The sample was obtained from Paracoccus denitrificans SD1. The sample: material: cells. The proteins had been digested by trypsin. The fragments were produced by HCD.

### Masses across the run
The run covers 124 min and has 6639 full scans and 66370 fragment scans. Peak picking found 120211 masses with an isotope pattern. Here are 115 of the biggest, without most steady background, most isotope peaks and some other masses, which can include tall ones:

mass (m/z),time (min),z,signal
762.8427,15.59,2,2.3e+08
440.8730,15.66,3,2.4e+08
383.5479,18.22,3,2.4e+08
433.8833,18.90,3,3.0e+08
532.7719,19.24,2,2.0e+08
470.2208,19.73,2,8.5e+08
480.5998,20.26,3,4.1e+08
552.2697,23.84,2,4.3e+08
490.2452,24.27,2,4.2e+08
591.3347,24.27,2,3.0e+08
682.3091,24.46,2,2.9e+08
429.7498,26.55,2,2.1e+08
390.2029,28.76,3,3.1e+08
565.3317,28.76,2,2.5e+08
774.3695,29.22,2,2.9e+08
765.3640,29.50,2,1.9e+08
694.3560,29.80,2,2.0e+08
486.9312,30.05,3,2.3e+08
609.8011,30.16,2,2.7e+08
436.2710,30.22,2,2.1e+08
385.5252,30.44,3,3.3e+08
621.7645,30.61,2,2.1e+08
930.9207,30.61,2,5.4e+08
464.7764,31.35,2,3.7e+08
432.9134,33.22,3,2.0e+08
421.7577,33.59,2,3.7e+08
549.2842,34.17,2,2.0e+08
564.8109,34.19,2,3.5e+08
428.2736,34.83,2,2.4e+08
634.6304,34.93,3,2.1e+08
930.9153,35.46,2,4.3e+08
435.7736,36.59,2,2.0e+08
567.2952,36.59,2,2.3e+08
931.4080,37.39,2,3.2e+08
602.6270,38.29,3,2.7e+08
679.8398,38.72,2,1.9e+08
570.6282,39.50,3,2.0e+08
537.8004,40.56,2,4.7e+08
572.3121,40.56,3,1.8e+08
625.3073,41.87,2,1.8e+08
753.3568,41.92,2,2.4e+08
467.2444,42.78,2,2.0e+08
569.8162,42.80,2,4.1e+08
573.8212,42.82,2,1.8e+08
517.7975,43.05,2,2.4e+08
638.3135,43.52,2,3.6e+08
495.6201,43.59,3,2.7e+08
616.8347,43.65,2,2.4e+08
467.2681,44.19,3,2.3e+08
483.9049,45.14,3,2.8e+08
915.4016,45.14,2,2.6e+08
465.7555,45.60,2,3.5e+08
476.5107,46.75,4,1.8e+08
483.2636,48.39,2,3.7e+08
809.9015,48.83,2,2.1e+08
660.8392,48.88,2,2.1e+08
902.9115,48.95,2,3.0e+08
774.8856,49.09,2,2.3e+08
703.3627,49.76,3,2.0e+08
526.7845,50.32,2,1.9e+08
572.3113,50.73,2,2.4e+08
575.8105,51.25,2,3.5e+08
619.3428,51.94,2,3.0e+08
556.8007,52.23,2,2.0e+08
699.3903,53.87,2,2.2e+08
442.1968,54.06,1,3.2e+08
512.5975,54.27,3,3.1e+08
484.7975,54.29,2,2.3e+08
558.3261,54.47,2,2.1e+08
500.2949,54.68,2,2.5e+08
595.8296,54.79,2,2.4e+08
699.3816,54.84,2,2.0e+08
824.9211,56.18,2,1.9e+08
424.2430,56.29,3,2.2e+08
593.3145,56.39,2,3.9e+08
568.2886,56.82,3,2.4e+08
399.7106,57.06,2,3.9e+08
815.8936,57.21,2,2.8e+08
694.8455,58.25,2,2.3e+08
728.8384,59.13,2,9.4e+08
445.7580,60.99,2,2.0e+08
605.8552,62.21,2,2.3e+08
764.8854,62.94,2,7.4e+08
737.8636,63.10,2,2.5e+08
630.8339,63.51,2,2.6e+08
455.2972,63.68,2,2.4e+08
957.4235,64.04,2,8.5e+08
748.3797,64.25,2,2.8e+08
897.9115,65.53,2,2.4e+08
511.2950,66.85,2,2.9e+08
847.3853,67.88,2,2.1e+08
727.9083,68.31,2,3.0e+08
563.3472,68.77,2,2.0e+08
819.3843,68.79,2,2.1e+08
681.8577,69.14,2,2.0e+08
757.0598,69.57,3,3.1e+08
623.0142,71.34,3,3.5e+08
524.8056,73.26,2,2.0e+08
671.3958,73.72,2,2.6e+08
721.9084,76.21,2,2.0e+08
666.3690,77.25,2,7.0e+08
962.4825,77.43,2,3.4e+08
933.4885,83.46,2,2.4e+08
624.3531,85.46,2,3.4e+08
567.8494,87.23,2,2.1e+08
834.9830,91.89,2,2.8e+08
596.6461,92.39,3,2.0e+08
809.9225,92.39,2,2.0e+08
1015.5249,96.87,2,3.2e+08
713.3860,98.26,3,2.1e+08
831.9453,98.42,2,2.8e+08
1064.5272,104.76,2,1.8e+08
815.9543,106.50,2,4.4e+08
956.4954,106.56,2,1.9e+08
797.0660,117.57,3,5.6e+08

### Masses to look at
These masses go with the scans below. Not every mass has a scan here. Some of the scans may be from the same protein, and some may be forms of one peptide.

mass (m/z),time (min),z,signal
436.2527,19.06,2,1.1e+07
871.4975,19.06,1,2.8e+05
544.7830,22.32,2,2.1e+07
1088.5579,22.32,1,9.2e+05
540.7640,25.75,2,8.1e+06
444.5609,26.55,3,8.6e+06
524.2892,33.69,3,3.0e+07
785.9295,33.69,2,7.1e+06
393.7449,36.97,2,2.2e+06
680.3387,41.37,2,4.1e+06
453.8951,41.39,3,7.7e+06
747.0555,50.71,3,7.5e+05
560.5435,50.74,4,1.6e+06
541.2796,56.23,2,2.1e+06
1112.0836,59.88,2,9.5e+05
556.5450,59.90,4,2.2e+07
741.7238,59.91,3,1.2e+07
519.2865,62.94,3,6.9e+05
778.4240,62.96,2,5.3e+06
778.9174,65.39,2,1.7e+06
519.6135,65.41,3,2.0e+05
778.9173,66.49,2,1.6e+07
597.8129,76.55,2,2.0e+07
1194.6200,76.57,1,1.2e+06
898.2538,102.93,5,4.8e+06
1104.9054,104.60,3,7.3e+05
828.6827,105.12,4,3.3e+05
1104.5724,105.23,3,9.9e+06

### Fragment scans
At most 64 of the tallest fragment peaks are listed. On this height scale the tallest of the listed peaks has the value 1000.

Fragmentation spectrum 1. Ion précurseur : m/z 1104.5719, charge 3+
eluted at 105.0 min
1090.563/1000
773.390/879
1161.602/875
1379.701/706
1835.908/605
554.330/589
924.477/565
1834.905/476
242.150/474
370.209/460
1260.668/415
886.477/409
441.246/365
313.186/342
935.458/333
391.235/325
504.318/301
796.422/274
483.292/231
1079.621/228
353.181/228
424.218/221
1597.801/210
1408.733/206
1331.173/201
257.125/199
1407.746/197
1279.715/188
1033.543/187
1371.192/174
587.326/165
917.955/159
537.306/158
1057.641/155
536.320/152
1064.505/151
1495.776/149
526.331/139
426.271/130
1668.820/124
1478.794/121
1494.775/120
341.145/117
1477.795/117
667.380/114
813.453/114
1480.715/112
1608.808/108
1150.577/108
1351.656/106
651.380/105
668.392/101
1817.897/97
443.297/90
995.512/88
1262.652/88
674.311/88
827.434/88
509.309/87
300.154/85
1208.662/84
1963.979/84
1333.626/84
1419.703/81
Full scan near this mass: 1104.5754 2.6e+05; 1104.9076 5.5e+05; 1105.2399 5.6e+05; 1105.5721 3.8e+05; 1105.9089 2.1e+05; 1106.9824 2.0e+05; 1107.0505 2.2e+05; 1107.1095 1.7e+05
Putative IDs: {"IQQLAPPPVLYEQPENSFVAGFIGENNALR": "near certain"}
Source protein: Spermidine/putrescine import ATP-binding protein PotA (potA, A1B401)
Ion assignments: b2 at 242.150 | QQ internal at 257.125 | IGE internal at 300.154 | QLA internal at 313.186 | PEN internal at 341.145 | b3-NH3 at 353.181 | b3 at 370.209 | PPPV internal at 391.235 | QQLA internal at 441.246 | b4 at 483.292 | PPPVL internal at 504.318 | a5 at 526.331 | b5-H2O at 536.320 | b5-NH3 at 537.306 | b5 at 554.330 | y5 at 587.326 | b6 at 651.380 | PPPVLY internal at 667.380 | PENSFV internal at 674.311 | y7 at 773.390 | y8 at 886.477 | y17(2+) at 917.955 | y9 at 1033.543 | b10 at 1057.641 | y10 at 1090.563 | y11 at 1161.602 | y12 at 1260.668 | y24(2+) at 1331.173 | y25-NH3(2+) at 1371.192 | y25(2+) at 1379.701 | y13 at 1407.746 | b13 at 1477.795 | b13+i at 1478.794 | y14 at 1494.775 | y14+i at 1495.776 | y15 at 1608.808 | y17-NH3 at 1817.897 | y17 at 1834.905 | y17+i at 1835.908

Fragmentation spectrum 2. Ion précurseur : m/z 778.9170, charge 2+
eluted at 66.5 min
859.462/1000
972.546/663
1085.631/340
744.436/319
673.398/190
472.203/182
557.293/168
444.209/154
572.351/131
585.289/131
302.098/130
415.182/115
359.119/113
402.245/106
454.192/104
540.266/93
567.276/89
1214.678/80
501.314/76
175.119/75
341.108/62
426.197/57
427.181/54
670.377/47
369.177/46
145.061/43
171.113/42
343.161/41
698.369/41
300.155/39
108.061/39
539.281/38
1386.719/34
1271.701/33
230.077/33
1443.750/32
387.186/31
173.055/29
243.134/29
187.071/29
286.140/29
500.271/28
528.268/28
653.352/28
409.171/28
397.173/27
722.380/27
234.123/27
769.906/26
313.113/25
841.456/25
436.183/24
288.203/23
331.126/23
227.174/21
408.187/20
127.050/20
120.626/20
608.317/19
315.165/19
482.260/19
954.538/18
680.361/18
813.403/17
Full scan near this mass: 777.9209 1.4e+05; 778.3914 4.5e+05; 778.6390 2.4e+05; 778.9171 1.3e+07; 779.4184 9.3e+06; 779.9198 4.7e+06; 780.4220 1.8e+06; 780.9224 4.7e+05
Putative IDs: {"LGN[+0.9840]GELIDATAVNIR": "near certain"}
Source protein: Spermidine/putrescine import ATP-binding protein PotA (potA, A1B401)
Ion assignments: GN[+0.9840]-CO internal at 145.061 | b2 at 171.113 | GN[+0.9840] internal at 173.055 | y1 at 175.119 | GE internal at 187.071 | LI internal at 227.174 | GN[+0.9840]G internal at 230.077 | EL internal at 243.134 | b3 at 286.140 | y2 at 288.203 | GEL internal at 300.155 | N[+0.9840]GE internal at 302.098 | a4 at 315.165 | b4 at 343.161 | GN[+0.9840]GE internal at 359.119 | y3 at 402.245 | N[+0.9840]GEL internal at 415.182 | a5 at 444.209 | b5-H2O at 454.192 | b5 at 472.203 | y4 at 501.314 | a6 at 557.293 | b6-H2O at 567.276 | y5 at 572.351 | b6 at 585.289 | a7 at 670.377 | y6 at 673.398 | b7-H2O at 680.361 | b7 at 698.369 | y14(2+) at 722.380 | y7 at 744.436 | precursor-H2O(2+) at 769.906 | b8 at 813.403 | y8-H2O at 841.456 | y8 at 859.462 | y9-H2O at 954.538 | y9 at 972.546 | y10 at 1085.631 | y11 at 1214.678 | y12 at 1271.701 | y13 at 1386.719 | y14 at 1443.750

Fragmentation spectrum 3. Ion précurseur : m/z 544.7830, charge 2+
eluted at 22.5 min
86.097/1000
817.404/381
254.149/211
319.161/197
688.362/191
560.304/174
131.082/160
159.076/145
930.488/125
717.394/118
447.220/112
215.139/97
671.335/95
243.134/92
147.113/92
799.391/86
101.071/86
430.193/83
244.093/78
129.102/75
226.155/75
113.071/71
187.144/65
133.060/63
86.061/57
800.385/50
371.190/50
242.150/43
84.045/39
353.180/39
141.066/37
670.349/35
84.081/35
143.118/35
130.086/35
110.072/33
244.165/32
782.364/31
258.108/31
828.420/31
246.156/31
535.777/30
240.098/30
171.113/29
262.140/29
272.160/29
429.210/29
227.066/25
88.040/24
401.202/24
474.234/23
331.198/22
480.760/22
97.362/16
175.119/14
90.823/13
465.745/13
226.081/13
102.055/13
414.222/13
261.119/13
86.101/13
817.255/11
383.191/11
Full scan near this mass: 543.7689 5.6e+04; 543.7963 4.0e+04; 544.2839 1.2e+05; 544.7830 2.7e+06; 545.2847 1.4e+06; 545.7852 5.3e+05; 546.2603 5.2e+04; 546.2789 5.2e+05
Putative IDs: {"GTIEQLQGDK": "near certain"}
Source protein: Spermidine/putrescine import ATP-binding protein PotA (potA, A1B401)
Ion assignments: immonium E-H2O at 84.045 | immonium K-NH3 at 84.081 | immonium L/I at 86.097 | immonium D at 88.040 | immonium Q at 101.071 | immonium E at 102.055 | y1-H2O at 129.102 | y1-NH3 at 130.086 | a2 at 131.082 | b2-H2O at 141.066 | y1 at 147.113 | b2 at 159.076 | TI-CO internal at 187.144 | TI internal at 215.139 | EQ-H2O internal at 240.098 | QL internal at 242.150 | IE internal at 243.134 | a3 at 244.165 | b3-H2O at 254.149 | EQ internal at 258.108 | y2 at 262.140 | b3 at 272.160 | y3 at 319.161 | IEQ-H2O internal at 353.180 | IEQ internal at 371.190 | b4-H2O at 383.191 | b4 at 401.202 | y4-H2O at 429.210 | y4-NH3 at 430.193 | y4 at 447.220 | y8(2+) at 465.745 | precursor-H2O(2+) at 535.777 | y5 at 560.304 | y6-H2O at 670.349 | y6-NH3 at 671.335 | y6 at 688.362 | y7-H2O at 799.391 | y7-NH3 at 800.385 | y7 at 817.404 | y8 at 930.488

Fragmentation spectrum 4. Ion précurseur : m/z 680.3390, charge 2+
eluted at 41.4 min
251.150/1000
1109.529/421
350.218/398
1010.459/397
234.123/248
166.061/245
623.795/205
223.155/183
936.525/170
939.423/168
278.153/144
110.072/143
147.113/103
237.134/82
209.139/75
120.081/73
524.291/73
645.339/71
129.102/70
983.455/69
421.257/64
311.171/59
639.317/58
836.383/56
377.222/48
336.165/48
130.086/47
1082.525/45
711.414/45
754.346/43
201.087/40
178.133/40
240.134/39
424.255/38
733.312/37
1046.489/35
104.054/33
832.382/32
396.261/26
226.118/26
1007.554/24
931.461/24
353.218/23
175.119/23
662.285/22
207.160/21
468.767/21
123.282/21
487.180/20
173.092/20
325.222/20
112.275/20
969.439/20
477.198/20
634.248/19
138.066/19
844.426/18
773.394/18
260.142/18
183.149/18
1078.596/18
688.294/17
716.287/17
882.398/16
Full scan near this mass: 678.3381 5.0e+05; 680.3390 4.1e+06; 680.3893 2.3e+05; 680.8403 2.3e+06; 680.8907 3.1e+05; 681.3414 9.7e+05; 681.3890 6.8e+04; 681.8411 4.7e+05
Putative IDs: {"LHVAGQDDFVMK": "near certain"}
Source protein: Spermidine/putrescine import ATP-binding protein PotA (potA, A1B401)
Ion assignments: immonium M at 104.054 | immonium H at 110.072 | immonium F at 120.081 | y1-H2O at 129.102 | y1-NH3 at 130.086 | y1 at 147.113 | HV-CO internal at 209.139 | a2 at 223.155 | HV internal at 237.134 | b2 at 251.150 | y2-H2O at 260.142 | y2 at 278.153 | b3 at 350.218 | y3 at 377.222 | b4 at 421.257 | DDFV internal at 477.198 | y4 at 524.291 | y11(2+) at 623.795 | y5 at 639.317 | y6 at 754.346 | b8 at 836.383 | y7 at 882.398 | y8 at 939.423 | b9 at 983.455 | y9 at 1010.459 | b10 at 1082.525 | y10 at 1109.529

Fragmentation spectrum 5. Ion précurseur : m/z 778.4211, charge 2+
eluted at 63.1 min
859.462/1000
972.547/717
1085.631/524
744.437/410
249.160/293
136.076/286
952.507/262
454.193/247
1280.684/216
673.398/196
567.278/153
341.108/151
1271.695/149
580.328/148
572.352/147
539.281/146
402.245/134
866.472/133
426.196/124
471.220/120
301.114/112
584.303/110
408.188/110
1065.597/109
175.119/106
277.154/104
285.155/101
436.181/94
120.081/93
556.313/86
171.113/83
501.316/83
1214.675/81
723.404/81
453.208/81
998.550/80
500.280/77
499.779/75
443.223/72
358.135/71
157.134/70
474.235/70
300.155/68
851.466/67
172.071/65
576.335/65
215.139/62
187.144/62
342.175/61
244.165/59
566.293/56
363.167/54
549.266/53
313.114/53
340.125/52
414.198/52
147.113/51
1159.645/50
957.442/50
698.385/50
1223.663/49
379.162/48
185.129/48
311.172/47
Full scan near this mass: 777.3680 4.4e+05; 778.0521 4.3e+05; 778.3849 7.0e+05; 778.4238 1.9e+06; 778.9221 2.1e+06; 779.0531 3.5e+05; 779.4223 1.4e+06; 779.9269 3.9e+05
Compared with scan 2, the neutral mass is about 0.99 Da lighter. Shared peaks include scan 2's y5, y6, y7, y8, y9, y10, y11 and y12. Moved by the same mass: that scan's b3 to 285.155, b4 to 342.175, b5 to 471.220, b6 to 584.303.
Putative IDs: {"LGNGELIDATAVNIR": "very likely"}
Source protein: Spermidine/putrescine import ATP-binding protein PotA (potA, A1B401)
Ion assignments: b2 at 171.113 | GN internal at 172.071 | y1 at 175.119 | b3 at 285.155 | GEL internal at 300.155 | NGE internal at 301.114 | b4 at 342.175 | GNGE internal at 358.135 | y3 at 402.245 | NGEL internal at 414.198 | a5 at 443.223 | b5-H2O at 453.208 | b5-NH3 at 454.193 | b5 at 471.220 | y4 at 501.316 | a6 at 556.313 | b6-H2O at 566.293 | b6-NH3 at 567.278 | y5 at 572.352 | b6 at 584.303 | y6 at 673.398 | y7 at 744.437 | y8 at 859.462 | y9 at 972.547 | y10 at 1085.631 | y11 at 1214.675 | y12 at 1271.695
Another precursor seems to contribute: LYGGTITQFSQTIK (2+, m/z 778.92): y1 at 147.113 | b2 at 277.154 | y5 at 576.335 | y6 at 723.404 | y7 at 851.466 | y8 at 952.507 | y9 at 1065.597 | y11 at 1223.663 | y12 at 1280.684

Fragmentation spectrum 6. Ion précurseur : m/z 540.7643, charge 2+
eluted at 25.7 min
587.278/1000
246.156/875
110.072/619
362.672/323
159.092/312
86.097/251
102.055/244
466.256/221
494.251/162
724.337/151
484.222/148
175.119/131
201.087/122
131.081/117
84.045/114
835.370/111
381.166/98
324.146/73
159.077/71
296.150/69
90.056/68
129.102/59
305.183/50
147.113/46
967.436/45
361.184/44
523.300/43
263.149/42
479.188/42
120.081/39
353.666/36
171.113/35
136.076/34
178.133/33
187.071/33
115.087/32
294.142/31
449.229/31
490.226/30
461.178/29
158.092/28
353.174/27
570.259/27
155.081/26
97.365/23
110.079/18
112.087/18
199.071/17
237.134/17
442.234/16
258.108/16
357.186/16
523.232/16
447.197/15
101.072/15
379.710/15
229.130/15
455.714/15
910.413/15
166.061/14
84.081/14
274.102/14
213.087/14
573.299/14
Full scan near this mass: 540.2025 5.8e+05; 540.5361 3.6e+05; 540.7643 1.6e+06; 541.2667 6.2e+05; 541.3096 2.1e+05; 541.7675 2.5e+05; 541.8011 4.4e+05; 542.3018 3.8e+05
Putative IDs: {"IGWHPEDAR": "near certain"}
Source protein: Spermidine/putrescine import ATP-binding protein PotA (potA, A1B401)
Ion assignments: immonium E-H2O at 84.045 | immonium L/I at 86.097 | immonium E at 102.055 | immonium H at 110.072 | immonium R-NH3 at 112.087 | y1-NH3 at 158.092 | DA-CO internal at 159.077 | immonium W at 159.092 | b2 at 171.113 | y1 at 175.119 | DA internal at 187.071 | y2-NH3 at 229.130 | y2 at 246.156 | y5(2+) at 294.142 | WH-CO internal at 296.150 | WH internal at 324.146 | y6-H2O(2+) at 353.666 | y3 at 361.184 | y6(2+) at 362.672 | GWH internal at 381.166 | y7-NH3(2+) at 447.197 | y7(2+) at 455.714 | a4 at 466.256 | HPED internal at 479.188 | y8(2+) at 484.222 | y4 at 490.226 | b4 at 494.251 | y5 at 587.278 | y6 at 724.337 | b7 at 835.370 | y7 at 910.413 | y8 at 967.436

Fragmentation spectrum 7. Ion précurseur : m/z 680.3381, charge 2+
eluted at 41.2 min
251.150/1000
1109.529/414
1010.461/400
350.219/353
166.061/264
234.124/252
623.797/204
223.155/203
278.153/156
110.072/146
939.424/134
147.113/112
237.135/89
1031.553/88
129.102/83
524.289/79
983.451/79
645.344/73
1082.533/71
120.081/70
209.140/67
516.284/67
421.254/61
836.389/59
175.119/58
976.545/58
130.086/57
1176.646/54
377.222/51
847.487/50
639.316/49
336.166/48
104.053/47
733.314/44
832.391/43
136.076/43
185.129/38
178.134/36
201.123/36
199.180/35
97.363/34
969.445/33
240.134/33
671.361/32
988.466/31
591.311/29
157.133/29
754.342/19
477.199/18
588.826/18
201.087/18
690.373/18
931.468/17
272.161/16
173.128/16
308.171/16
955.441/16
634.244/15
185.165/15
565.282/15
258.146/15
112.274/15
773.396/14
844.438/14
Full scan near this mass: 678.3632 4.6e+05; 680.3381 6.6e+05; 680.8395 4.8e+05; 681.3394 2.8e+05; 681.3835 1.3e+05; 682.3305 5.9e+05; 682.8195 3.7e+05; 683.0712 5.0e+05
Same precursor as scan 4 and at about the same time. The peaks in common include scan 4's y3, y4, y5, y6, y8, y9, y10 and y11(2+).
Putative IDs: {"LHVAGQDDFVMK": "near certain"}
Source protein: Spermidine/putrescine import ATP-binding protein PotA (potA, A1B401)
Ion assignments: immonium M at 104.053 | immonium H at 110.072 | immonium F at 120.081 | y1-H2O at 129.102 | y1-NH3 at 130.086 | y1 at 147.113 | HV-CO internal at 209.140 | a2 at 223.155 | HV internal at 237.135 | b2 at 251.150 | y2 at 278.153 | HVA internal at 308.171 | b3 at 350.219 | y3 at 377.222 | b4 at 421.254 | DDFV internal at 477.199 | y4 at 524.289 | y11(2+) at 623.797 | y5 at 639.316 | y6 at 754.342 | b8 at 836.389 | y8 at 939.424 | b9 at 983.451 | y9 at 1010.461 | b10 at 1082.533 | y10 at 1109.529

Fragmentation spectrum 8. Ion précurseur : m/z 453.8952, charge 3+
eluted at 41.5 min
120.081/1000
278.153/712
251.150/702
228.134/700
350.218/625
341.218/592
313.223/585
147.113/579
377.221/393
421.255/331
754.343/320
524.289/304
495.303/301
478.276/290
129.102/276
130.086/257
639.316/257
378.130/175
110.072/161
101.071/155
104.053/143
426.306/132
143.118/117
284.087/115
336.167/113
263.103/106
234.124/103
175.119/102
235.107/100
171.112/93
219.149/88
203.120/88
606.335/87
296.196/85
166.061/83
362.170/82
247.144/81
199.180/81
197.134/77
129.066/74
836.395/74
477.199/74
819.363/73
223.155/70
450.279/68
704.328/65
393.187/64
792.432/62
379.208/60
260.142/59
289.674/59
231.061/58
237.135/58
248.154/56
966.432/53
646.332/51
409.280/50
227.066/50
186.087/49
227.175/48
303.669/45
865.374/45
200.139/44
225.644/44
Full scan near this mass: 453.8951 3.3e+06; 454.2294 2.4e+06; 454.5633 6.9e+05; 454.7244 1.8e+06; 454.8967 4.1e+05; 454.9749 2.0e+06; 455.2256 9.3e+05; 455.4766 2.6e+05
Same neutral mass as scan 4, at another charge and at about the same time. Recurring here: that scan's b4, b8, y1, y2, y3, y4, y5 and y6.
Putative IDs: {"LHVAGQDDFVMK": "near certain"}
Source protein: Spermidine/putrescine import ATP-binding protein PotA (potA, A1B401)
Ion assignments: immonium Q at 101.071 | immonium M at 104.053 | immonium H at 110.072 | immonium F at 120.081 | AG internal at 129.066 | y1-H2O at 129.102 | y1-NH3 at 130.086 | VA-CO internal at 143.118 | y1 at 147.113 | VA internal at 171.112 | GQ internal at 186.087 | FV-CO internal at 219.149 | a2 at 223.155 | VAG internal at 228.134 | DD internal at 231.061 | DF-CO internal at 235.107 | HV internal at 237.135 | FV internal at 247.144 | b2 at 251.150 | y2-H2O at 260.142 | DF internal at 263.103 | y2 at 278.153 | b6(2+) at 303.669 | b3 at 350.218 | DFV internal at 362.170 | y3 at 377.221 | DDF internal at 378.130 | b4 at 421.255 | a5 at 450.279 | DDFV internal at 477.199 | b5 at 478.276 | y4 at 524.289 | b6 at 606.335 | y5 at 639.316 | y6 at 754.343 | b8-NH3 at 819.363 | b8 at 836.395 | y7-NH3 at 865.374 | b9-NH3 at 966.432

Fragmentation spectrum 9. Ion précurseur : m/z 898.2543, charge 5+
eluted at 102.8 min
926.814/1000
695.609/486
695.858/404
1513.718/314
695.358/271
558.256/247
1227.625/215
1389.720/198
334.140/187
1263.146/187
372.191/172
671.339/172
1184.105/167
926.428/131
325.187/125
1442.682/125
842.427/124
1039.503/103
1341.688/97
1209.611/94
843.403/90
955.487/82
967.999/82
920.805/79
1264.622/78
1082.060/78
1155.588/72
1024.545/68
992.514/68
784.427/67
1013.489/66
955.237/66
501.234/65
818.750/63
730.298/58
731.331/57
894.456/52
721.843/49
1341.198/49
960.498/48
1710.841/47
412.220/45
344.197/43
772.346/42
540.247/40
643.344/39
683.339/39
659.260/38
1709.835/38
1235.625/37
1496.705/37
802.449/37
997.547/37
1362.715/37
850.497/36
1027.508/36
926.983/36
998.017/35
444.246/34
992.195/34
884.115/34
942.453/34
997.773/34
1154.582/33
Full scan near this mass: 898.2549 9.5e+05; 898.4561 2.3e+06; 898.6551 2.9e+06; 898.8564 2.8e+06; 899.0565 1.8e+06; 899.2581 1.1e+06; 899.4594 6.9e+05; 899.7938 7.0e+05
Putative IDs: unknown

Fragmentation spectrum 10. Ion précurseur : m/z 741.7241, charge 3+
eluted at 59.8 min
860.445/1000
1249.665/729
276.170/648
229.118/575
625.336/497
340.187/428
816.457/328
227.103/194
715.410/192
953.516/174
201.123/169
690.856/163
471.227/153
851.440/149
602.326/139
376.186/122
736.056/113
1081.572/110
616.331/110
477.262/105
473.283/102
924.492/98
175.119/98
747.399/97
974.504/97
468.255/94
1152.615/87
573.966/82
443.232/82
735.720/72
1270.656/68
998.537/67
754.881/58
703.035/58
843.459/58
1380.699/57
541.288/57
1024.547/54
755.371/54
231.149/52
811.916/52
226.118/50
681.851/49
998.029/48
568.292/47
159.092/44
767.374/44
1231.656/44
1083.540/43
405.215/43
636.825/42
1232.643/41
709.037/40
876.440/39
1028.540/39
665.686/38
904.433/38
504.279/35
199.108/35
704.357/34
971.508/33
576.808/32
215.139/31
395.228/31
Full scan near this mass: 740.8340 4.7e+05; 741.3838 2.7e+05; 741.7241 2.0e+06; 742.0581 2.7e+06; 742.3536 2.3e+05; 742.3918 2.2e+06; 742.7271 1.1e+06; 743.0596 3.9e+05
Putative IDs: {"VEFKPELMPAGAHTIEAQVR": "near certain"}
Source protein: Spermidine/putrescine import ATP-binding protein PotA (potA, A1B401)
Ion assignments: y1 at 175.119 | PE-CO internal at 199.108 | a2 at 201.123 | TI internal at 215.139 | PAG internal at 226.118 | PE internal at 227.103 | b2 at 229.118 | FK internal at 276.170 | PEL internal at 340.187 | b3 at 376.186 | EFK internal at 405.215 | y8-H2O(2+) at 468.255 | PELM internal at 471.227 | y4 at 473.283 | y8(2+) at 477.262 | b4 at 504.279 | y10(2+) at 541.288 | y11-NH3(2+) at 568.292 | y11(2+) at 576.808 | y5 at 602.326 | y12-H2O(2+) at 616.331 | y12(2+) at 625.336 | y18(3+) at 665.686 | y13-H2O(2+) at 681.851 | y13(2+) at 690.856 | b13(2+) at 704.357 | y6 at 715.410 | precursor-H2O(3+) at 735.720 | precursor-NH3(3+) at 736.056 | y14(2+) at 747.399 | b14(2+) at 754.881 | y15(2+) at 811.916 | y7 at 816.457 | b7 at 843.459 | y16-H2O(2+) at 851.440 | y16(2+) at 860.445 | y17(2+) at 924.492 | y8 at 953.516 | b8 at 974.504 | y18(2+) at 998.029 | y18(2+)+i at 998.537 | y9 at 1024.547 | y10 at 1081.572 | y11 at 1152.615 | y12-H2O at 1231.656 | y12-NH3 at 1232.643 | y12 at 1249.665 | b12 at 1270.656 | y13 at 1380.699

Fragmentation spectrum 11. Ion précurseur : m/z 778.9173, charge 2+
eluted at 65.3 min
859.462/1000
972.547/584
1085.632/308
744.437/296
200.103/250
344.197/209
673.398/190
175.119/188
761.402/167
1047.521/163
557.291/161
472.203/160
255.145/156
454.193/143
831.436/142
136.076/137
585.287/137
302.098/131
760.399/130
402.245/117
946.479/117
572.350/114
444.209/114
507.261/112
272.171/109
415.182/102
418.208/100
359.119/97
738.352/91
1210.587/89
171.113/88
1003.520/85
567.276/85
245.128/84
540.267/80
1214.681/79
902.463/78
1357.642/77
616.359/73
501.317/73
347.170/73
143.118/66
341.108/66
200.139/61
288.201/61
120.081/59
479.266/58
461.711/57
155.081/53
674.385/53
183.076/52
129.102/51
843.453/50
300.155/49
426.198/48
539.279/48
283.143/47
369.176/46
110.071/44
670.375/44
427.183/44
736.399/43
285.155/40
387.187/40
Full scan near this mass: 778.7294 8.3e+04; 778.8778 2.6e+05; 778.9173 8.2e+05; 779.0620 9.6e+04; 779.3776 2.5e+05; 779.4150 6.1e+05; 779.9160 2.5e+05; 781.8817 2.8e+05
Same precursor as scan 2. Shared peaks include scan 2's y4, y5, y6, y7, y8, y9, y10 and y11.
Putative IDs: {"LGN[+0.9840]GELIDATAVNIR": "very likely"}
Source protein: Spermidine/putrescine import ATP-binding protein PotA (potA, A1B401)
Ion assignments: a2 at 143.118 | b2 at 171.113 | y1 at 175.119 | AVN internal at 285.155 | y2 at 288.201 | GEL internal at 300.155 | N[+0.9840]GE internal at 302.098 | GN[+0.9840]GE internal at 359.119 | y3 at 402.245 | N[+0.9840]GEL internal at 415.182 | a5 at 444.209 | b5-H2O at 454.193 | b5 at 472.203 | y4 at 501.317 | a6 at 557.291 | b6-H2O at 567.276 | y5 at 572.350 | b6 at 585.287 | y6 at 673.398 | y7 at 744.437 | y8 at 859.462 | y9 at 972.547 | y10 at 1085.632 | y11 at 1214.681

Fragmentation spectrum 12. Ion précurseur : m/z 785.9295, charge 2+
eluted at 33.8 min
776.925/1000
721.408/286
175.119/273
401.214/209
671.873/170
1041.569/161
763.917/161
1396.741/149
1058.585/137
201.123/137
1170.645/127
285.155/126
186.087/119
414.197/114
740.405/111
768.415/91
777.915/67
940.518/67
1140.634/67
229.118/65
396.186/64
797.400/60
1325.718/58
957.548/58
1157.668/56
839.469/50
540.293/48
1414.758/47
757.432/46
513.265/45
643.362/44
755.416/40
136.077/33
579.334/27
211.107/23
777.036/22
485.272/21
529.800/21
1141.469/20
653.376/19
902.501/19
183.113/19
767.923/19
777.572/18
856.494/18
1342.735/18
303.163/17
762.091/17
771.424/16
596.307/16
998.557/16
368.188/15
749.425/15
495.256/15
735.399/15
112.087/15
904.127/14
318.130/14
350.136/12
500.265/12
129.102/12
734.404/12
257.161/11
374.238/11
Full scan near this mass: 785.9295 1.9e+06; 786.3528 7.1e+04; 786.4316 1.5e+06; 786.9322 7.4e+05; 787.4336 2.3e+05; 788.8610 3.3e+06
Putative IDs: {"EVGQVTTVSIRPER": "near certain"}
Source protein: Spermidine/putrescine import ATP-binding protein PotA (potA, A1B401)
Ion assignments: immonium R-NH3 at 112.087 | y1 at 175.119 | GQ internal at 186.087 | a2 at 201.123 | b2-H2O at 211.107 | b2 at 229.118 | VGQ internal at 285.155 | b4-H2O at 396.186 | y3 at 401.214 | b4 at 414.197 | a5 at 485.272 | b5-H2O at 495.256 | b5 at 513.265 | y9(2+) at 529.800 | y4-NH3 at 540.293 | y10(2+) at 579.334 | b6-H2O at 596.307 | y11(2+) at 643.362 | y5-NH3 at 653.376 | y12(2+) at 671.873 | y13(2+) at 721.408 | y6-NH3 at 740.405 | y6 at 757.432 | precursor-H2O(2+) at 776.925 | b8-NH3 at 797.400 | y7-NH3 at 839.469 | y7 at 856.494 | y8-NH3 at 940.518 | y8 at 957.548 | y9-NH3 at 1041.569 | y9 at 1058.585 | y10-NH3 at 1140.634 | y10 at 1157.668 | b11 at 1170.645 | y12-NH3 at 1325.718 | y12 at 1342.735 | b13 at 1396.741

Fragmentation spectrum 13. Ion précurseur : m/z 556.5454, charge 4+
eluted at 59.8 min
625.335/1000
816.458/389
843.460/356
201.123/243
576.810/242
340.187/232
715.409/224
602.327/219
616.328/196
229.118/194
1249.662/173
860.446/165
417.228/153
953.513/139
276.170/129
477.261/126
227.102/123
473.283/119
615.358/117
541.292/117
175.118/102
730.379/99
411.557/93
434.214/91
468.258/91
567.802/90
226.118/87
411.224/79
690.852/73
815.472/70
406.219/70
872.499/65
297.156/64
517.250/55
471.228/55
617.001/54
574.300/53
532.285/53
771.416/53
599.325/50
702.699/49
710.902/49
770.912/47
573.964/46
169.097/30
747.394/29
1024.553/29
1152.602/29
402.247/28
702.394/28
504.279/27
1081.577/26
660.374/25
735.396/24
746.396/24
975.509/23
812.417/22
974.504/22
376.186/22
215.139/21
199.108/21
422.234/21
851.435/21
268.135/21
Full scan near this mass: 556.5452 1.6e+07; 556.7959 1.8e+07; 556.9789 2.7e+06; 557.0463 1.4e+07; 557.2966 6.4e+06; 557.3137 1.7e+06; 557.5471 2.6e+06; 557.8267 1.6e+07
Same neutral mass as scan 10, at another charge and at about the same time. Shared peaks include scan 10's y10(2+), y11, y11(2+), y12, y12(2+), y13(2+), y14(2+) and y16(2+).
Putative IDs: {"VEFKPELMPAGAHTIEAQVR": "near certain"}
Source protein: Spermidine/putrescine import ATP-binding protein PotA (potA, A1B401)
Ion assignments: PA internal at 169.097 | y1 at 175.118 | PE-CO internal at 199.108 | a2 at 201.123 | TI internal at 215.139 | PAG internal at 226.118 | PE internal at 227.102 | b2 at 229.118 | FK internal at 276.170 | PAGA internal at 297.156 | PEL internal at 340.187 | b3 at 376.186 | y3 at 402.247 | y12(3+) at 417.228 | b7(2+) at 422.234 | PAGAH internal at 434.214 | y8-H2O(2+) at 468.258 | PELM internal at 471.228 | y4 at 473.283 | y8(2+) at 477.261 | b4 at 504.279 | y10-H2O(2+) at 532.285 | y10(2+) at 541.292 | y11-H2O(2+) at 567.802 | y16(3+) at 573.964 | y16(3+)+i at 574.300 | y11(2+) at 576.810 | y5 at 602.327 | y12-H2O(2+) at 616.328 | y12(2+) at 625.335 | y13(2+) at 690.852 | y6 at 715.409 | b6 at 730.379 | y14(2+) at 747.394 | a7 at 815.472 | y7 at 816.458 | b7 at 843.460 | y16-H2O(2+) at 851.435 | y16(2+) at 860.446 | y8 at 953.513 | b8 at 974.504 | b8+i at 975.509 | y9 at 1024.553 | y10 at 1081.577 | y11 at 1152.602 | y12 at 1249.662

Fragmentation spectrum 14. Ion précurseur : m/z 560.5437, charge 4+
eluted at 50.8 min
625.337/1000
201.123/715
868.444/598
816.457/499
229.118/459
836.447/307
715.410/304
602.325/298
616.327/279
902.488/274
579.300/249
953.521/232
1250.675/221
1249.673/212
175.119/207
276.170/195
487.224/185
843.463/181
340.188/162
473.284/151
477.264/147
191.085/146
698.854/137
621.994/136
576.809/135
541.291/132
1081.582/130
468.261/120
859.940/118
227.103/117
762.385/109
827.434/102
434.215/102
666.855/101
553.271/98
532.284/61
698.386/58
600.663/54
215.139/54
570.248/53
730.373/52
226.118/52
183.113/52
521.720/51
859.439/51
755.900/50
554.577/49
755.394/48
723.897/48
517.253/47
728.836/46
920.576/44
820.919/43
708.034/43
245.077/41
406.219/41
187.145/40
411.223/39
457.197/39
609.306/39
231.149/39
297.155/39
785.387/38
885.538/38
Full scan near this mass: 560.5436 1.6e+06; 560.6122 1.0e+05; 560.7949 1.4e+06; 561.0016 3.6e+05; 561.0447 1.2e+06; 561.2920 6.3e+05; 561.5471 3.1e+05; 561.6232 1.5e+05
Relative to scan 13, the neutral mass is about 15.99 Da heavier. Shared peaks include that scan's y7, y8, y8(2+), y10, y10(2+), y11(2+), y12 and y12(2+). Moved by the same mass, divided by the ion's charge: that scan's y13(2+) to 698.854, y14(2+) to 755.394, y16(2+) to 868.444, y16(3+) to 579.300.
Putative IDs: {"VEFKPELM[+15.9949]PAGAHTIEAQVR": "near certain"}
Source protein: Spermidine/putrescine import ATP-binding protein PotA (potA, A1B401)
Ion assignments: y1 at 175.119 | TI-CO internal at 187.145 | a2 at 201.123 | TI internal at 215.139 | PAG internal at 226.118 | PE internal at 227.103 | b2 at 229.118 | FK internal at 276.170 | PAGA internal at 297.155 | PEL internal at 340.188 | PAGAH internal at 434.215 | y8-H2O(2+) at 468.261 | y4 at 473.284 | y8(2+) at 477.264 | PELM[+15.9949] internal at 487.224 | y10-H2O(2+) at 532.284 | y10(2+) at 541.291 | y11(2+) at 576.809 | y16(3+) at 579.300 | y5 at 602.325 | y12-H2O(2+) at 616.327 | y17(3+) at 621.994 | y12(2+) at 625.337 | y13-CH4SO(2+) at 666.855 | y6-NH3 at 698.386 | y13(2+) at 698.854 | y6 at 715.410 | b6 at 730.373 | y14(2+) at 755.394 | y14(2+)+i at 755.900 | y7 at 816.457 | y16-CH4SO(2+) at 836.447 | b7 at 843.463 | y16-H2O(2+) at 859.439 | y16-NH3(2+) at 859.940 | y16(2+) at 868.444 | y8 at 953.521 | y10 at 1081.582 | y12 at 1249.673 | y12+i at 1250.675

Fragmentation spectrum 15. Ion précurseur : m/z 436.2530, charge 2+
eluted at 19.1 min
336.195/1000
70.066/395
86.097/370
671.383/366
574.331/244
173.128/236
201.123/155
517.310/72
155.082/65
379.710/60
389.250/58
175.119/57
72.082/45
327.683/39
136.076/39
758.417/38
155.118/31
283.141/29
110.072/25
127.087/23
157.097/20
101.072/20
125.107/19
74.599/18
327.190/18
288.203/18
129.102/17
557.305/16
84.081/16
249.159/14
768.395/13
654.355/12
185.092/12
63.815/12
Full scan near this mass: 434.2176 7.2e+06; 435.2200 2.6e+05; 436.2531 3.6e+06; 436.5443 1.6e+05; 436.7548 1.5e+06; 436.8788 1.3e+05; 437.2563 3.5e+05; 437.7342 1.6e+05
Putative IDs: {"LSPGQTIR": "near certain"}
Source protein: Spermidine/putrescine import ATP-binding protein PotA (potA, A1B401)
Ion assignments: immonium P at 70.066 | immonium L/I at 86.097 | immonium Q at 101.072 | PG-CO internal at 127.087 | PG internal at 155.082 | SP-CO internal at 157.097 | a2 at 173.128 | y1 at 175.119 | SP internal at 185.092 | b2 at 201.123 | PGQ internal at 283.141 | y2 at 288.203 | y6-H2O(2+) at 327.190 | y6-NH3(2+) at 327.683 | y6(2+) at 336.195 | y7(2+) at 379.710 | y3 at 389.250 | y4 at 517.310 | y5-NH3 at 557.305 | y5 at 574.331 | y6-NH3 at 654.355 | y6 at 671.383 | y7 at 758.417

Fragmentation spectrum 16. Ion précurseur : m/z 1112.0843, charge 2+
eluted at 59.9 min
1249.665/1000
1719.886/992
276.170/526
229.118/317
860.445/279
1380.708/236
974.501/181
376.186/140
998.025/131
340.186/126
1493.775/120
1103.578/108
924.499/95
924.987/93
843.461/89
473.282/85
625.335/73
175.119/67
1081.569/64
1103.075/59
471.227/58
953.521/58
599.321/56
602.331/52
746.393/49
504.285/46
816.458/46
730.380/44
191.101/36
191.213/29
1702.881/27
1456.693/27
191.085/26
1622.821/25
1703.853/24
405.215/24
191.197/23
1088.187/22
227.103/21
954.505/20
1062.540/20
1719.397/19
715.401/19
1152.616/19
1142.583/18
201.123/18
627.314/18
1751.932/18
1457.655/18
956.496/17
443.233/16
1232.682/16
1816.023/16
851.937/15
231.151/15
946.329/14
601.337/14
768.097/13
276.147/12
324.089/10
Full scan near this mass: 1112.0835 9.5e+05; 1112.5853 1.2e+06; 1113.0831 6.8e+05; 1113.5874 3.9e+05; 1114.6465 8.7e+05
The same neutral mass as scan 13, in a different charge state and at about the same time. The peaks in common include scan 13's y6, y7, y8, y10, y11, y12, y12(2+) and y16(2+).
Putative IDs: {"VEFKPELMPAGAHTIEAQVR": "near certain"}
Source protein: Spermidine/putrescine import ATP-binding protein PotA (potA, A1B401)
Ion assignments: y1 at 175.119 | a2 at 201.123 | PE internal at 227.103 | b2 at 229.118 | FK internal at 276.170 | PEL internal at 340.186 | b3 at 376.186 | EFK internal at 405.215 | PELM internal at 471.227 | y4 at 473.282 | b4 at 504.285 | b5 at 601.337 | y5 at 602.331 | y12(2+) at 625.335 | b12-NH3(2+) at 627.314 | y6 at 715.401 | b6 at 730.380 | y7 at 816.458 | b7 at 843.461 | y16-NH3(2+) at 851.937 | y16(2+) at 860.445 | y17(2+) at 924.499 | y8 at 953.521 | b8-H2O at 956.496 | b8 at 974.501 | y18(2+) at 998.025 | y19(2+) at 1062.540 | y10 at 1081.569 | precursor-H2O(2+) at 1103.075 | precursor-NH3(2+) at 1103.578 | b10 at 1142.583 | y11 at 1152.616 | y12 at 1249.665 | y13 at 1380.708 | y14 at 1493.775 | y15 at 1622.821 | y16-NH3 at 1702.881 | y16 at 1719.886

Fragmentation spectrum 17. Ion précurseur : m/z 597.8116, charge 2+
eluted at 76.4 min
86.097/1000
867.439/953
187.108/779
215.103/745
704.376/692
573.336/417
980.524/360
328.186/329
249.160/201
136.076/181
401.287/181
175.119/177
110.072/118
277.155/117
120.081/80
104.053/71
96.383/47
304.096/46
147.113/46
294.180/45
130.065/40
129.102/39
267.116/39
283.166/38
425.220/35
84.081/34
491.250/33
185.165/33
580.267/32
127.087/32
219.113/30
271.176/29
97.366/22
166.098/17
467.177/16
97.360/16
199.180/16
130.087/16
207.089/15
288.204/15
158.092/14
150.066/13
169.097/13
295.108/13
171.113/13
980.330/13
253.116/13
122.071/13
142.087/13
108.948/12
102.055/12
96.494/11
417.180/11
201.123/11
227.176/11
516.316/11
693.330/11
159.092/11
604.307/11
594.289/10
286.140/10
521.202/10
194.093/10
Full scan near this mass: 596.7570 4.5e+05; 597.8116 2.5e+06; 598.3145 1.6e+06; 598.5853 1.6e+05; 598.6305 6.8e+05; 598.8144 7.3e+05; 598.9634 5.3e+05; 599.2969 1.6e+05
Putative IDs: {"DVIYMGDILR": "near certain"}
Source protein: Spermidine/putrescine import ATP-binding protein PotA (potA, A1B401)
Ion assignments: immonium L/I at 86.097 | immonium M at 104.053 | immonium Y at 136.076 | y1-NH3 at 158.092 | y1 at 175.119 | a2 at 187.108 | IL-CO internal at 199.180 | b2 at 215.103 | IL internal at 227.176 | IY-CO internal at 249.160 | y2-NH3 at 271.176 | IY internal at 277.155 | GDI internal at 286.140 | y2 at 288.204 | MGD internal at 304.096 | b3 at 328.186 | y3 at 401.287 | MGDI internal at 417.180 | y7-H2O(2+) at 425.220 | b4 at 491.250 | y4 at 516.316 | y5 at 573.336 | y6 at 704.376 | y7 at 867.439 | y8 at 980.524

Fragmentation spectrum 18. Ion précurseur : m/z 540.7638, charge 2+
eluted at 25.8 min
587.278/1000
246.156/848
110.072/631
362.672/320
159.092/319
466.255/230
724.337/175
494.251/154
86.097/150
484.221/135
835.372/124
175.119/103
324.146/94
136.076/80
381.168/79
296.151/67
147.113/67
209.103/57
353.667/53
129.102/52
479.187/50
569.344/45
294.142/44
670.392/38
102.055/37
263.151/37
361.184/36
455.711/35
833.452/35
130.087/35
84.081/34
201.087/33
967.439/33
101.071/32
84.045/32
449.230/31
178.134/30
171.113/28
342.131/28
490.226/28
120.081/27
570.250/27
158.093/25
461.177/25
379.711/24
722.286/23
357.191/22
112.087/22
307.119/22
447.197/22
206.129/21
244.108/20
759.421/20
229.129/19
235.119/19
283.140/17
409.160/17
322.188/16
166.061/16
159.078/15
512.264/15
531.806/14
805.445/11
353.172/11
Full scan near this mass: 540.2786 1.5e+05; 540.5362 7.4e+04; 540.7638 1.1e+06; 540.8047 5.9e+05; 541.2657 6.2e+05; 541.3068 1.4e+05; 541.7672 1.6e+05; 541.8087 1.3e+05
Same precursor as scan 6 and at about the same time. Recurring here: that scan's y4, y5, y5(2+), y6, y6(2+), y7(2+), y8 and y8(2+).
Putative IDs: {"IGWHPEDAR": "near certain"}
Source protein: Spermidine/putrescine import ATP-binding protein PotA (potA, A1B401)
Ion assignments: immonium E-H2O at 84.045 | immonium L/I at 86.097 | immonium E at 102.055 | immonium H at 110.072 | immonium R-NH3 at 112.087 | y1-NH3 at 158.093 | immonium W at 159.092 | b2 at 171.113 | y1 at 175.119 | y2-NH3 at 229.129 | HP internal at 235.119 | GW internal at 244.108 | y2 at 246.156 | y5(2+) at 294.142 | WH-CO internal at 296.151 | WH internal at 324.146 | PED internal at 342.131 | y6-H2O(2+) at 353.667 | b3 at 357.191 | y3 at 361.184 | y6(2+) at 362.672 | GWH internal at 381.168 | y7-NH3(2+) at 447.197 | y7(2+) at 455.711 | a4 at 466.255 | HPED internal at 479.187 | y8(2+) at 484.221 | y4 at 490.226 | b4 at 494.251 | y5-NH3 at 570.250 | y5 at 587.278 | y6 at 724.337 | b7 at 835.372 | y8 at 967.439

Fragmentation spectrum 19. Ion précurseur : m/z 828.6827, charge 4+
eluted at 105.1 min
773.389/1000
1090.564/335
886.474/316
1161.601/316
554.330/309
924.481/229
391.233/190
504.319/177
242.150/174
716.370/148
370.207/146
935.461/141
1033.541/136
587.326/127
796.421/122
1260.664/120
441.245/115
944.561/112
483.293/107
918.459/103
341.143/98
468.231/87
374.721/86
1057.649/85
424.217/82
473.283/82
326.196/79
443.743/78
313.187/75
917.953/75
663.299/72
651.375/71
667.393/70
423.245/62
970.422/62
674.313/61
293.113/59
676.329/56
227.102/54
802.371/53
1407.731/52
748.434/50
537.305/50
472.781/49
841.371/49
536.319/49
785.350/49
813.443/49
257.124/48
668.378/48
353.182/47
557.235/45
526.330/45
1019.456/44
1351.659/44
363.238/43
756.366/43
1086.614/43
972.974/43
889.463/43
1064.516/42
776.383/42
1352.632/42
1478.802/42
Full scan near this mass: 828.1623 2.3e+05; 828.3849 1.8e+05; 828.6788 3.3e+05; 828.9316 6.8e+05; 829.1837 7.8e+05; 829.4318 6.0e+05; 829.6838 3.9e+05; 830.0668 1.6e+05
The same neutral mass as scan 1, at another charge and at about the same time. Recurring here: scan 1's y7, y8, y9, y10, y11, y12, y13 and y17(2+).
Putative IDs: {"IQQLAPPPVLYEQPENSFVAGFIGENNALR": "near certain"}
Source protein: Spermidine/putrescine import ATP-binding protein PotA (potA, A1B401)
Ion assignments: PE internal at 227.102 | b2 at 242.150 | QQ internal at 257.124 | YE internal at 293.113 | QLA internal at 313.187 | PEN internal at 341.143 | b3-NH3 at 353.182 | b3 at 370.207 | PPPV internal at 391.233 | QQLA internal at 441.245 | y8(2+) at 443.743 | y4 at 473.283 | b4 at 483.293 | PPPVL internal at 504.319 | b5-H2O at 536.319 | b5-NH3 at 537.305 | b5 at 554.330 | y5 at 587.326 | b6 at 651.375 | PENSFV internal at 674.313 | y6 at 716.370 | b7 at 748.434 | y7-NH3 at 756.366 | y7 at 773.389 | y8 at 886.474 | y17(2+) at 917.953 | y17(2+)+i at 918.459 | b9 at 944.561 | y18-H2O(2+) at 972.974 | y9 at 1033.541 | b10 at 1057.649 | y10 at 1090.564 | y11 at 1161.601 | y12 at 1260.664 | y13 at 1407.731

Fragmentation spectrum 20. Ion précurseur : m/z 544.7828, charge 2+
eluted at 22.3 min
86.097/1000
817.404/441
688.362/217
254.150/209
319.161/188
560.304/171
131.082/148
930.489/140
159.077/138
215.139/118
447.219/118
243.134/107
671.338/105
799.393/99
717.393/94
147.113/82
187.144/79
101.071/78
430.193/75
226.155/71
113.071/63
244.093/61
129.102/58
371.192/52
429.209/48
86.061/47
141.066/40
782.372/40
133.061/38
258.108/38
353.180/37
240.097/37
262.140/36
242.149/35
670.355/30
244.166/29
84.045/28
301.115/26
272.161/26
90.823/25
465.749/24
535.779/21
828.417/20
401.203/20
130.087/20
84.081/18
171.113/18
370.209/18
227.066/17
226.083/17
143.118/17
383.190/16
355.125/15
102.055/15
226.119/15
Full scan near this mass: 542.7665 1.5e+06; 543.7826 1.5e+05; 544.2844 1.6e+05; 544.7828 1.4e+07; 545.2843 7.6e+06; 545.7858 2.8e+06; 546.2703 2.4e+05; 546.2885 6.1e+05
The same precursor as scan 3 and at about the same time. The peaks in common include that scan's y2, y3, y4, y5, y6, y7, y8 and y8(2+).
Putative IDs: {"GTIEQLQGDK": "near certain"}
Source protein: Spermidine/putrescine import ATP-binding protein PotA (potA, A1B401)
Ion assignments: immonium E-H2O at 84.045 | immonium K-NH3 at 84.081 | immonium L/I at 86.097 | immonium Q at 101.071 | immonium E at 102.055 | y1-H2O at 129.102 | y1-NH3 at 130.087 | a2 at 131.082 | b2-H2O at 141.066 | y1 at 147.113 | b2 at 159.077 | TI-CO internal at 187.144 | TI internal at 215.139 | EQ-H2O internal at 240.097 | QL internal at 242.149 | IE internal at 243.134 | a3 at 244.166 | b3-H2O at 254.150 | EQ internal at 258.108 | y2 at 262.140 | b3 at 272.161 | QGD internal at 301.115 | y3 at 319.161 | IEQ-H2O internal at 353.180 | QLQ internal at 370.209 | IEQ internal at 371.192 | b4-H2O at 383.190 | b4 at 401.203 | y4-H2O at 429.209 | y4-NH3 at 430.193 | y4 at 447.219 | y8(2+) at 465.749 | precursor-H2O(2+) at 535.779 | y5 at 560.304 | y6-H2O at 670.355 | y6-NH3 at 671.338 | y6 at 688.362 | y7-H2O at 799.393 | y7 at 817.404 | y8 at 930.489

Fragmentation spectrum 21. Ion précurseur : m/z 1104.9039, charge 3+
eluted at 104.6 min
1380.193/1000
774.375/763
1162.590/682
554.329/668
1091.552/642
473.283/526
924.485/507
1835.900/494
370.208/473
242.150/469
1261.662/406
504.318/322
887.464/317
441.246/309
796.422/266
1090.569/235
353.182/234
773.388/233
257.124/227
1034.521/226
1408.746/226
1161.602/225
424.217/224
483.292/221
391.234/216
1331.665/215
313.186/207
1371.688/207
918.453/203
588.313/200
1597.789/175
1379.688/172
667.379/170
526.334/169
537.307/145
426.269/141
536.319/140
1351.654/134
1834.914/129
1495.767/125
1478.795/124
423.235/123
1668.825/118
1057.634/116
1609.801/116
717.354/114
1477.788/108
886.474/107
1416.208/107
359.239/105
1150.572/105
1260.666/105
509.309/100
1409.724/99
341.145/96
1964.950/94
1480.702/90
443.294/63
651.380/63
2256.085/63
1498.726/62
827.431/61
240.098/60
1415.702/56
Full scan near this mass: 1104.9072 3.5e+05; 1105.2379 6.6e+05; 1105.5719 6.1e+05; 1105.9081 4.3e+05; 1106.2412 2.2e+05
Against scan 19, this peptide measures about 0.99 Da heavier. Recurring here: that scan's b2, b3, b4, b5, b6, b10 and y4. Moved by the same mass: that scan's y5 to 588.313, y6 to 717.354, y7 to 774.375, y8 to 887.464, y9 to 1034.521.
Putative IDs: {"IQQLAPPPVLYEQPENSFVAGFIGEN[+0.9840]NALR": "very likely"}
Source protein: Spermidine/putrescine import ATP-binding protein PotA (potA, A1B401)
Ion assignments: b2 at 242.150 | QQ internal at 257.124 | QLA internal at 313.186 | PEN internal at 341.145 | b3-NH3 at 353.182 | y3 at 359.239 | b3 at 370.208 | PPPV internal at 391.234 | QQLA internal at 441.246 | y4 at 473.283 | b4 at 483.292 | PPPVL internal at 504.318 | a5 at 526.334 | b5-H2O at 536.319 | b5-NH3 at 537.307 | b5 at 554.329 | y5 at 588.313 | b6 at 651.380 | PPPVLY internal at 667.379 | y6 at 717.354 | y7 at 774.375 | y8 at 887.464 | y17(2+) at 918.453 | y9 at 1034.521 | b10 at 1057.634 | y10 at 1091.552 | y11 at 1162.590 | y12 at 1261.662 | y24(2+) at 1331.665 | y25-NH3(2+) at 1371.688 | y25(2+) at 1380.193 | y13 at 1408.746 | y26(2+) at 1415.702 | y26(2+)+i at 1416.208 | b13 at 1477.788 | b13+i at 1478.795 | y14 at 1495.767 | y15 at 1609.801 | y17 at 1835.900 | y20 at 2256.085

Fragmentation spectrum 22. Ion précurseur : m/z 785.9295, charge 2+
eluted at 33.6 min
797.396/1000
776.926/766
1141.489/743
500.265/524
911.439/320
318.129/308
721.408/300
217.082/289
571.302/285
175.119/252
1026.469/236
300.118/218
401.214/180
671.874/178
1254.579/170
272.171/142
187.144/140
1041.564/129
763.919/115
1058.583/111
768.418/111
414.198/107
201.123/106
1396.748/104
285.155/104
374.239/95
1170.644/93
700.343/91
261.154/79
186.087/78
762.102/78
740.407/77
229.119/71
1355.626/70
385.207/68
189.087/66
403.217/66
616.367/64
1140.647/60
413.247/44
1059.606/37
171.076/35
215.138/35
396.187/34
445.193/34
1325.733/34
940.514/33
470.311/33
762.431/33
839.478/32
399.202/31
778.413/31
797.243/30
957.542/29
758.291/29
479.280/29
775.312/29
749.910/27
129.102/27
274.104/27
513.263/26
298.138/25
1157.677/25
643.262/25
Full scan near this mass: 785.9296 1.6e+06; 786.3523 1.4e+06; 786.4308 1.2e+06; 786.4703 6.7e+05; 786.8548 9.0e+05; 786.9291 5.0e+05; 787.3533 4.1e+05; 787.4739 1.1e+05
The same precursor as scan 12 and at about the same time. Shared peaks include that scan's b13, y1, y3, y8, y9, y10, y12(2+) and y13(2+).
Putative IDs: {"EVGQVTTVSIRPER": "near certain"}
Source protein: Spermidine/putrescine import ATP-binding protein PotA (potA, A1B401)
Ion assignments: y1 at 175.119 | GQ internal at 186.087 | a2 at 201.123 | b2 at 229.119 | VGQ internal at 285.155 | b4-H2O at 396.187 | y3 at 401.214 | b4 at 414.198 | y8(2+) at 479.280 | b5 at 513.263 | y12(2+) at 671.874 | y13(2+) at 721.408 | y6-NH3 at 740.407 | precursor-H2O(2+) at 776.926 | b8-NH3 at 797.396 | y7-NH3 at 839.478 | y8-NH3 at 940.514 | y8 at 957.542 | y9-NH3 at 1041.564 | y9 at 1058.583 | y10-NH3 at 1140.647 | y10 at 1157.677 | b11 at 1170.644 | y12-NH3 at 1325.733 | b13 at 1396.748
Another precursor seems to contribute: TDTIDDNPEAPMPR (2+, m/z 786.35): b2 at 217.082 | y2 at 272.171 | b3 at 318.129 | y4 at 500.265 | y5 at 571.302 | y6 at 700.343 | b7 at 775.312 | y8 at 911.439 | y9 at 1026.469 | y10 at 1141.489 | y11 at 1254.579 | y12 at 1355.626

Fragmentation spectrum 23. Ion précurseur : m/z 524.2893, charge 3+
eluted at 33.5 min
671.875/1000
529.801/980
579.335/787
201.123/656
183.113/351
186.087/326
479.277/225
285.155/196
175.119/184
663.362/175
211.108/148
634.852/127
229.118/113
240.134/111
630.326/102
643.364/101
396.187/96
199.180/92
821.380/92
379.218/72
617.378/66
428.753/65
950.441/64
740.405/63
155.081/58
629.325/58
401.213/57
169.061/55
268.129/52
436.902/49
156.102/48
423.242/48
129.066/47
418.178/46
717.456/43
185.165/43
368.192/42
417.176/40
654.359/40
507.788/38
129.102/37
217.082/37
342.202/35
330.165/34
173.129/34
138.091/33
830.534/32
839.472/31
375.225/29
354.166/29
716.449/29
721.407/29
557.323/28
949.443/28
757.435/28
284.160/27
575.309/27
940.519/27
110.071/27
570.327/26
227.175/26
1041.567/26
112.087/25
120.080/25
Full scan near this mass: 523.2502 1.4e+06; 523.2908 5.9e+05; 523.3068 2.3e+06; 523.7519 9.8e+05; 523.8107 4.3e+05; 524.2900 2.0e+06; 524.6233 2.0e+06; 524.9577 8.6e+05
Same neutral mass as scan 12, at another charge and at about the same time. The peaks in common include scan 12's y1, y3, y6, y9(2+), y10(2+), y11(2+), y12(2+) and y13(2+).
Putative IDs: {"EVGQVTTVSIRPER": "near certain"}
Source protein: Spermidine/putrescine import ATP-binding protein PotA (potA, A1B401)
Ion assignments: immonium R-NH3 at 112.087 | y1 at 175.119 | GQ internal at 186.087 | a2 at 201.123 | b2-H2O at 211.108 | b2 at 229.118 | b3-H2O at 268.129 | VGQ internal at 285.155 | y6(2+) at 379.218 | b4-H2O at 396.187 | y3 at 401.213 | y7(2+) at 428.753 | y8(2+) at 479.277 | y9(2+) at 529.801 | y10-H2O(2+) at 570.327 | y10(2+) at 579.335 | y11-NH3(2+) at 634.852 | y11(2+) at 643.364 | y12-NH3(2+) at 663.362 | y12(2+) at 671.875 | y13(2+) at 721.407 | y6-NH3 at 740.405 | y6 at 757.435 | y7-NH3 at 839.472 | y8-NH3 at 940.519 | y9-NH3 at 1041.567

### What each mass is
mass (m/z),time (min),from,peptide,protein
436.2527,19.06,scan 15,LSPGQTIR,potA
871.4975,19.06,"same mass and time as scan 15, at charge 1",LSPGQTIR,potA
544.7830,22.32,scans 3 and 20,GTIEQLQGDK,potA
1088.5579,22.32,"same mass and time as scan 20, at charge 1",GTIEQLQGDK,potA
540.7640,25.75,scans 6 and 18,IGWHPEDAR,potA
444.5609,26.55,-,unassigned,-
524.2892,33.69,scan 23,EVGQVTTVSIRPER,potA
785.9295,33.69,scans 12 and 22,EVGQVTTVSIRPER,potA
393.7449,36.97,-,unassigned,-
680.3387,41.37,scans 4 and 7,LHVAGQDDFVMK,potA
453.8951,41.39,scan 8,LHVAGQDDFVMK,potA
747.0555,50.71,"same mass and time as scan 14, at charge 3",VEFKPELM[+15.9949]PAGAHTIEAQVR,potA
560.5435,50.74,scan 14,VEFKPELM[+15.9949]PAGAHTIEAQVR,potA
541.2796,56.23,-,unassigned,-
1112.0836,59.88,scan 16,VEFKPELMPAGAHTIEAQVR,potA
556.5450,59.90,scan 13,VEFKPELMPAGAHTIEAQVR,potA
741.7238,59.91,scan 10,VEFKPELMPAGAHTIEAQVR,potA
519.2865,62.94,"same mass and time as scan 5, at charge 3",LGNGELIDATAVNIR,potA
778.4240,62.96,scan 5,LGNGELIDATAVNIR,potA
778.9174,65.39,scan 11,LGN[+0.9840]GELIDATAVNIR,potA
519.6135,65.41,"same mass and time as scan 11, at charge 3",LGN[+0.9840]GELIDATAVNIR,potA
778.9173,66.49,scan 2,LGN[+0.9840]GELIDATAVNIR,potA
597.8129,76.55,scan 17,DVIYMGDILR,potA
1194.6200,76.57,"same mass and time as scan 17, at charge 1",DVIYMGDILR,potA
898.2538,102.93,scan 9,unassigned,-
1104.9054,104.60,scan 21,IQQLAPPPVLYEQPENSFVAGFIGEN[+0.9840]NALR,potA
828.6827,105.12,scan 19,IQQLAPPPVLYEQPENSFVAGFIGENNALR,potA
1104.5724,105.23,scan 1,IQQLAPPPVLYEQPENSFVAGFIGENNALR,potA

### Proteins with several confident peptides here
- Scans 1, 2, 3, 4, 5, 6, 7, 8, 10, 11, 12, 13, 14, 15, 16, 17, 18, 19, 20, 21, 22 and 23: 9 peptides of Spermidine/putrescine import ATP-binding protein PotA (potA, A1B401). These scans cover residues 220-259, 264-322, 325-336 and 346-362 of its 367 residues.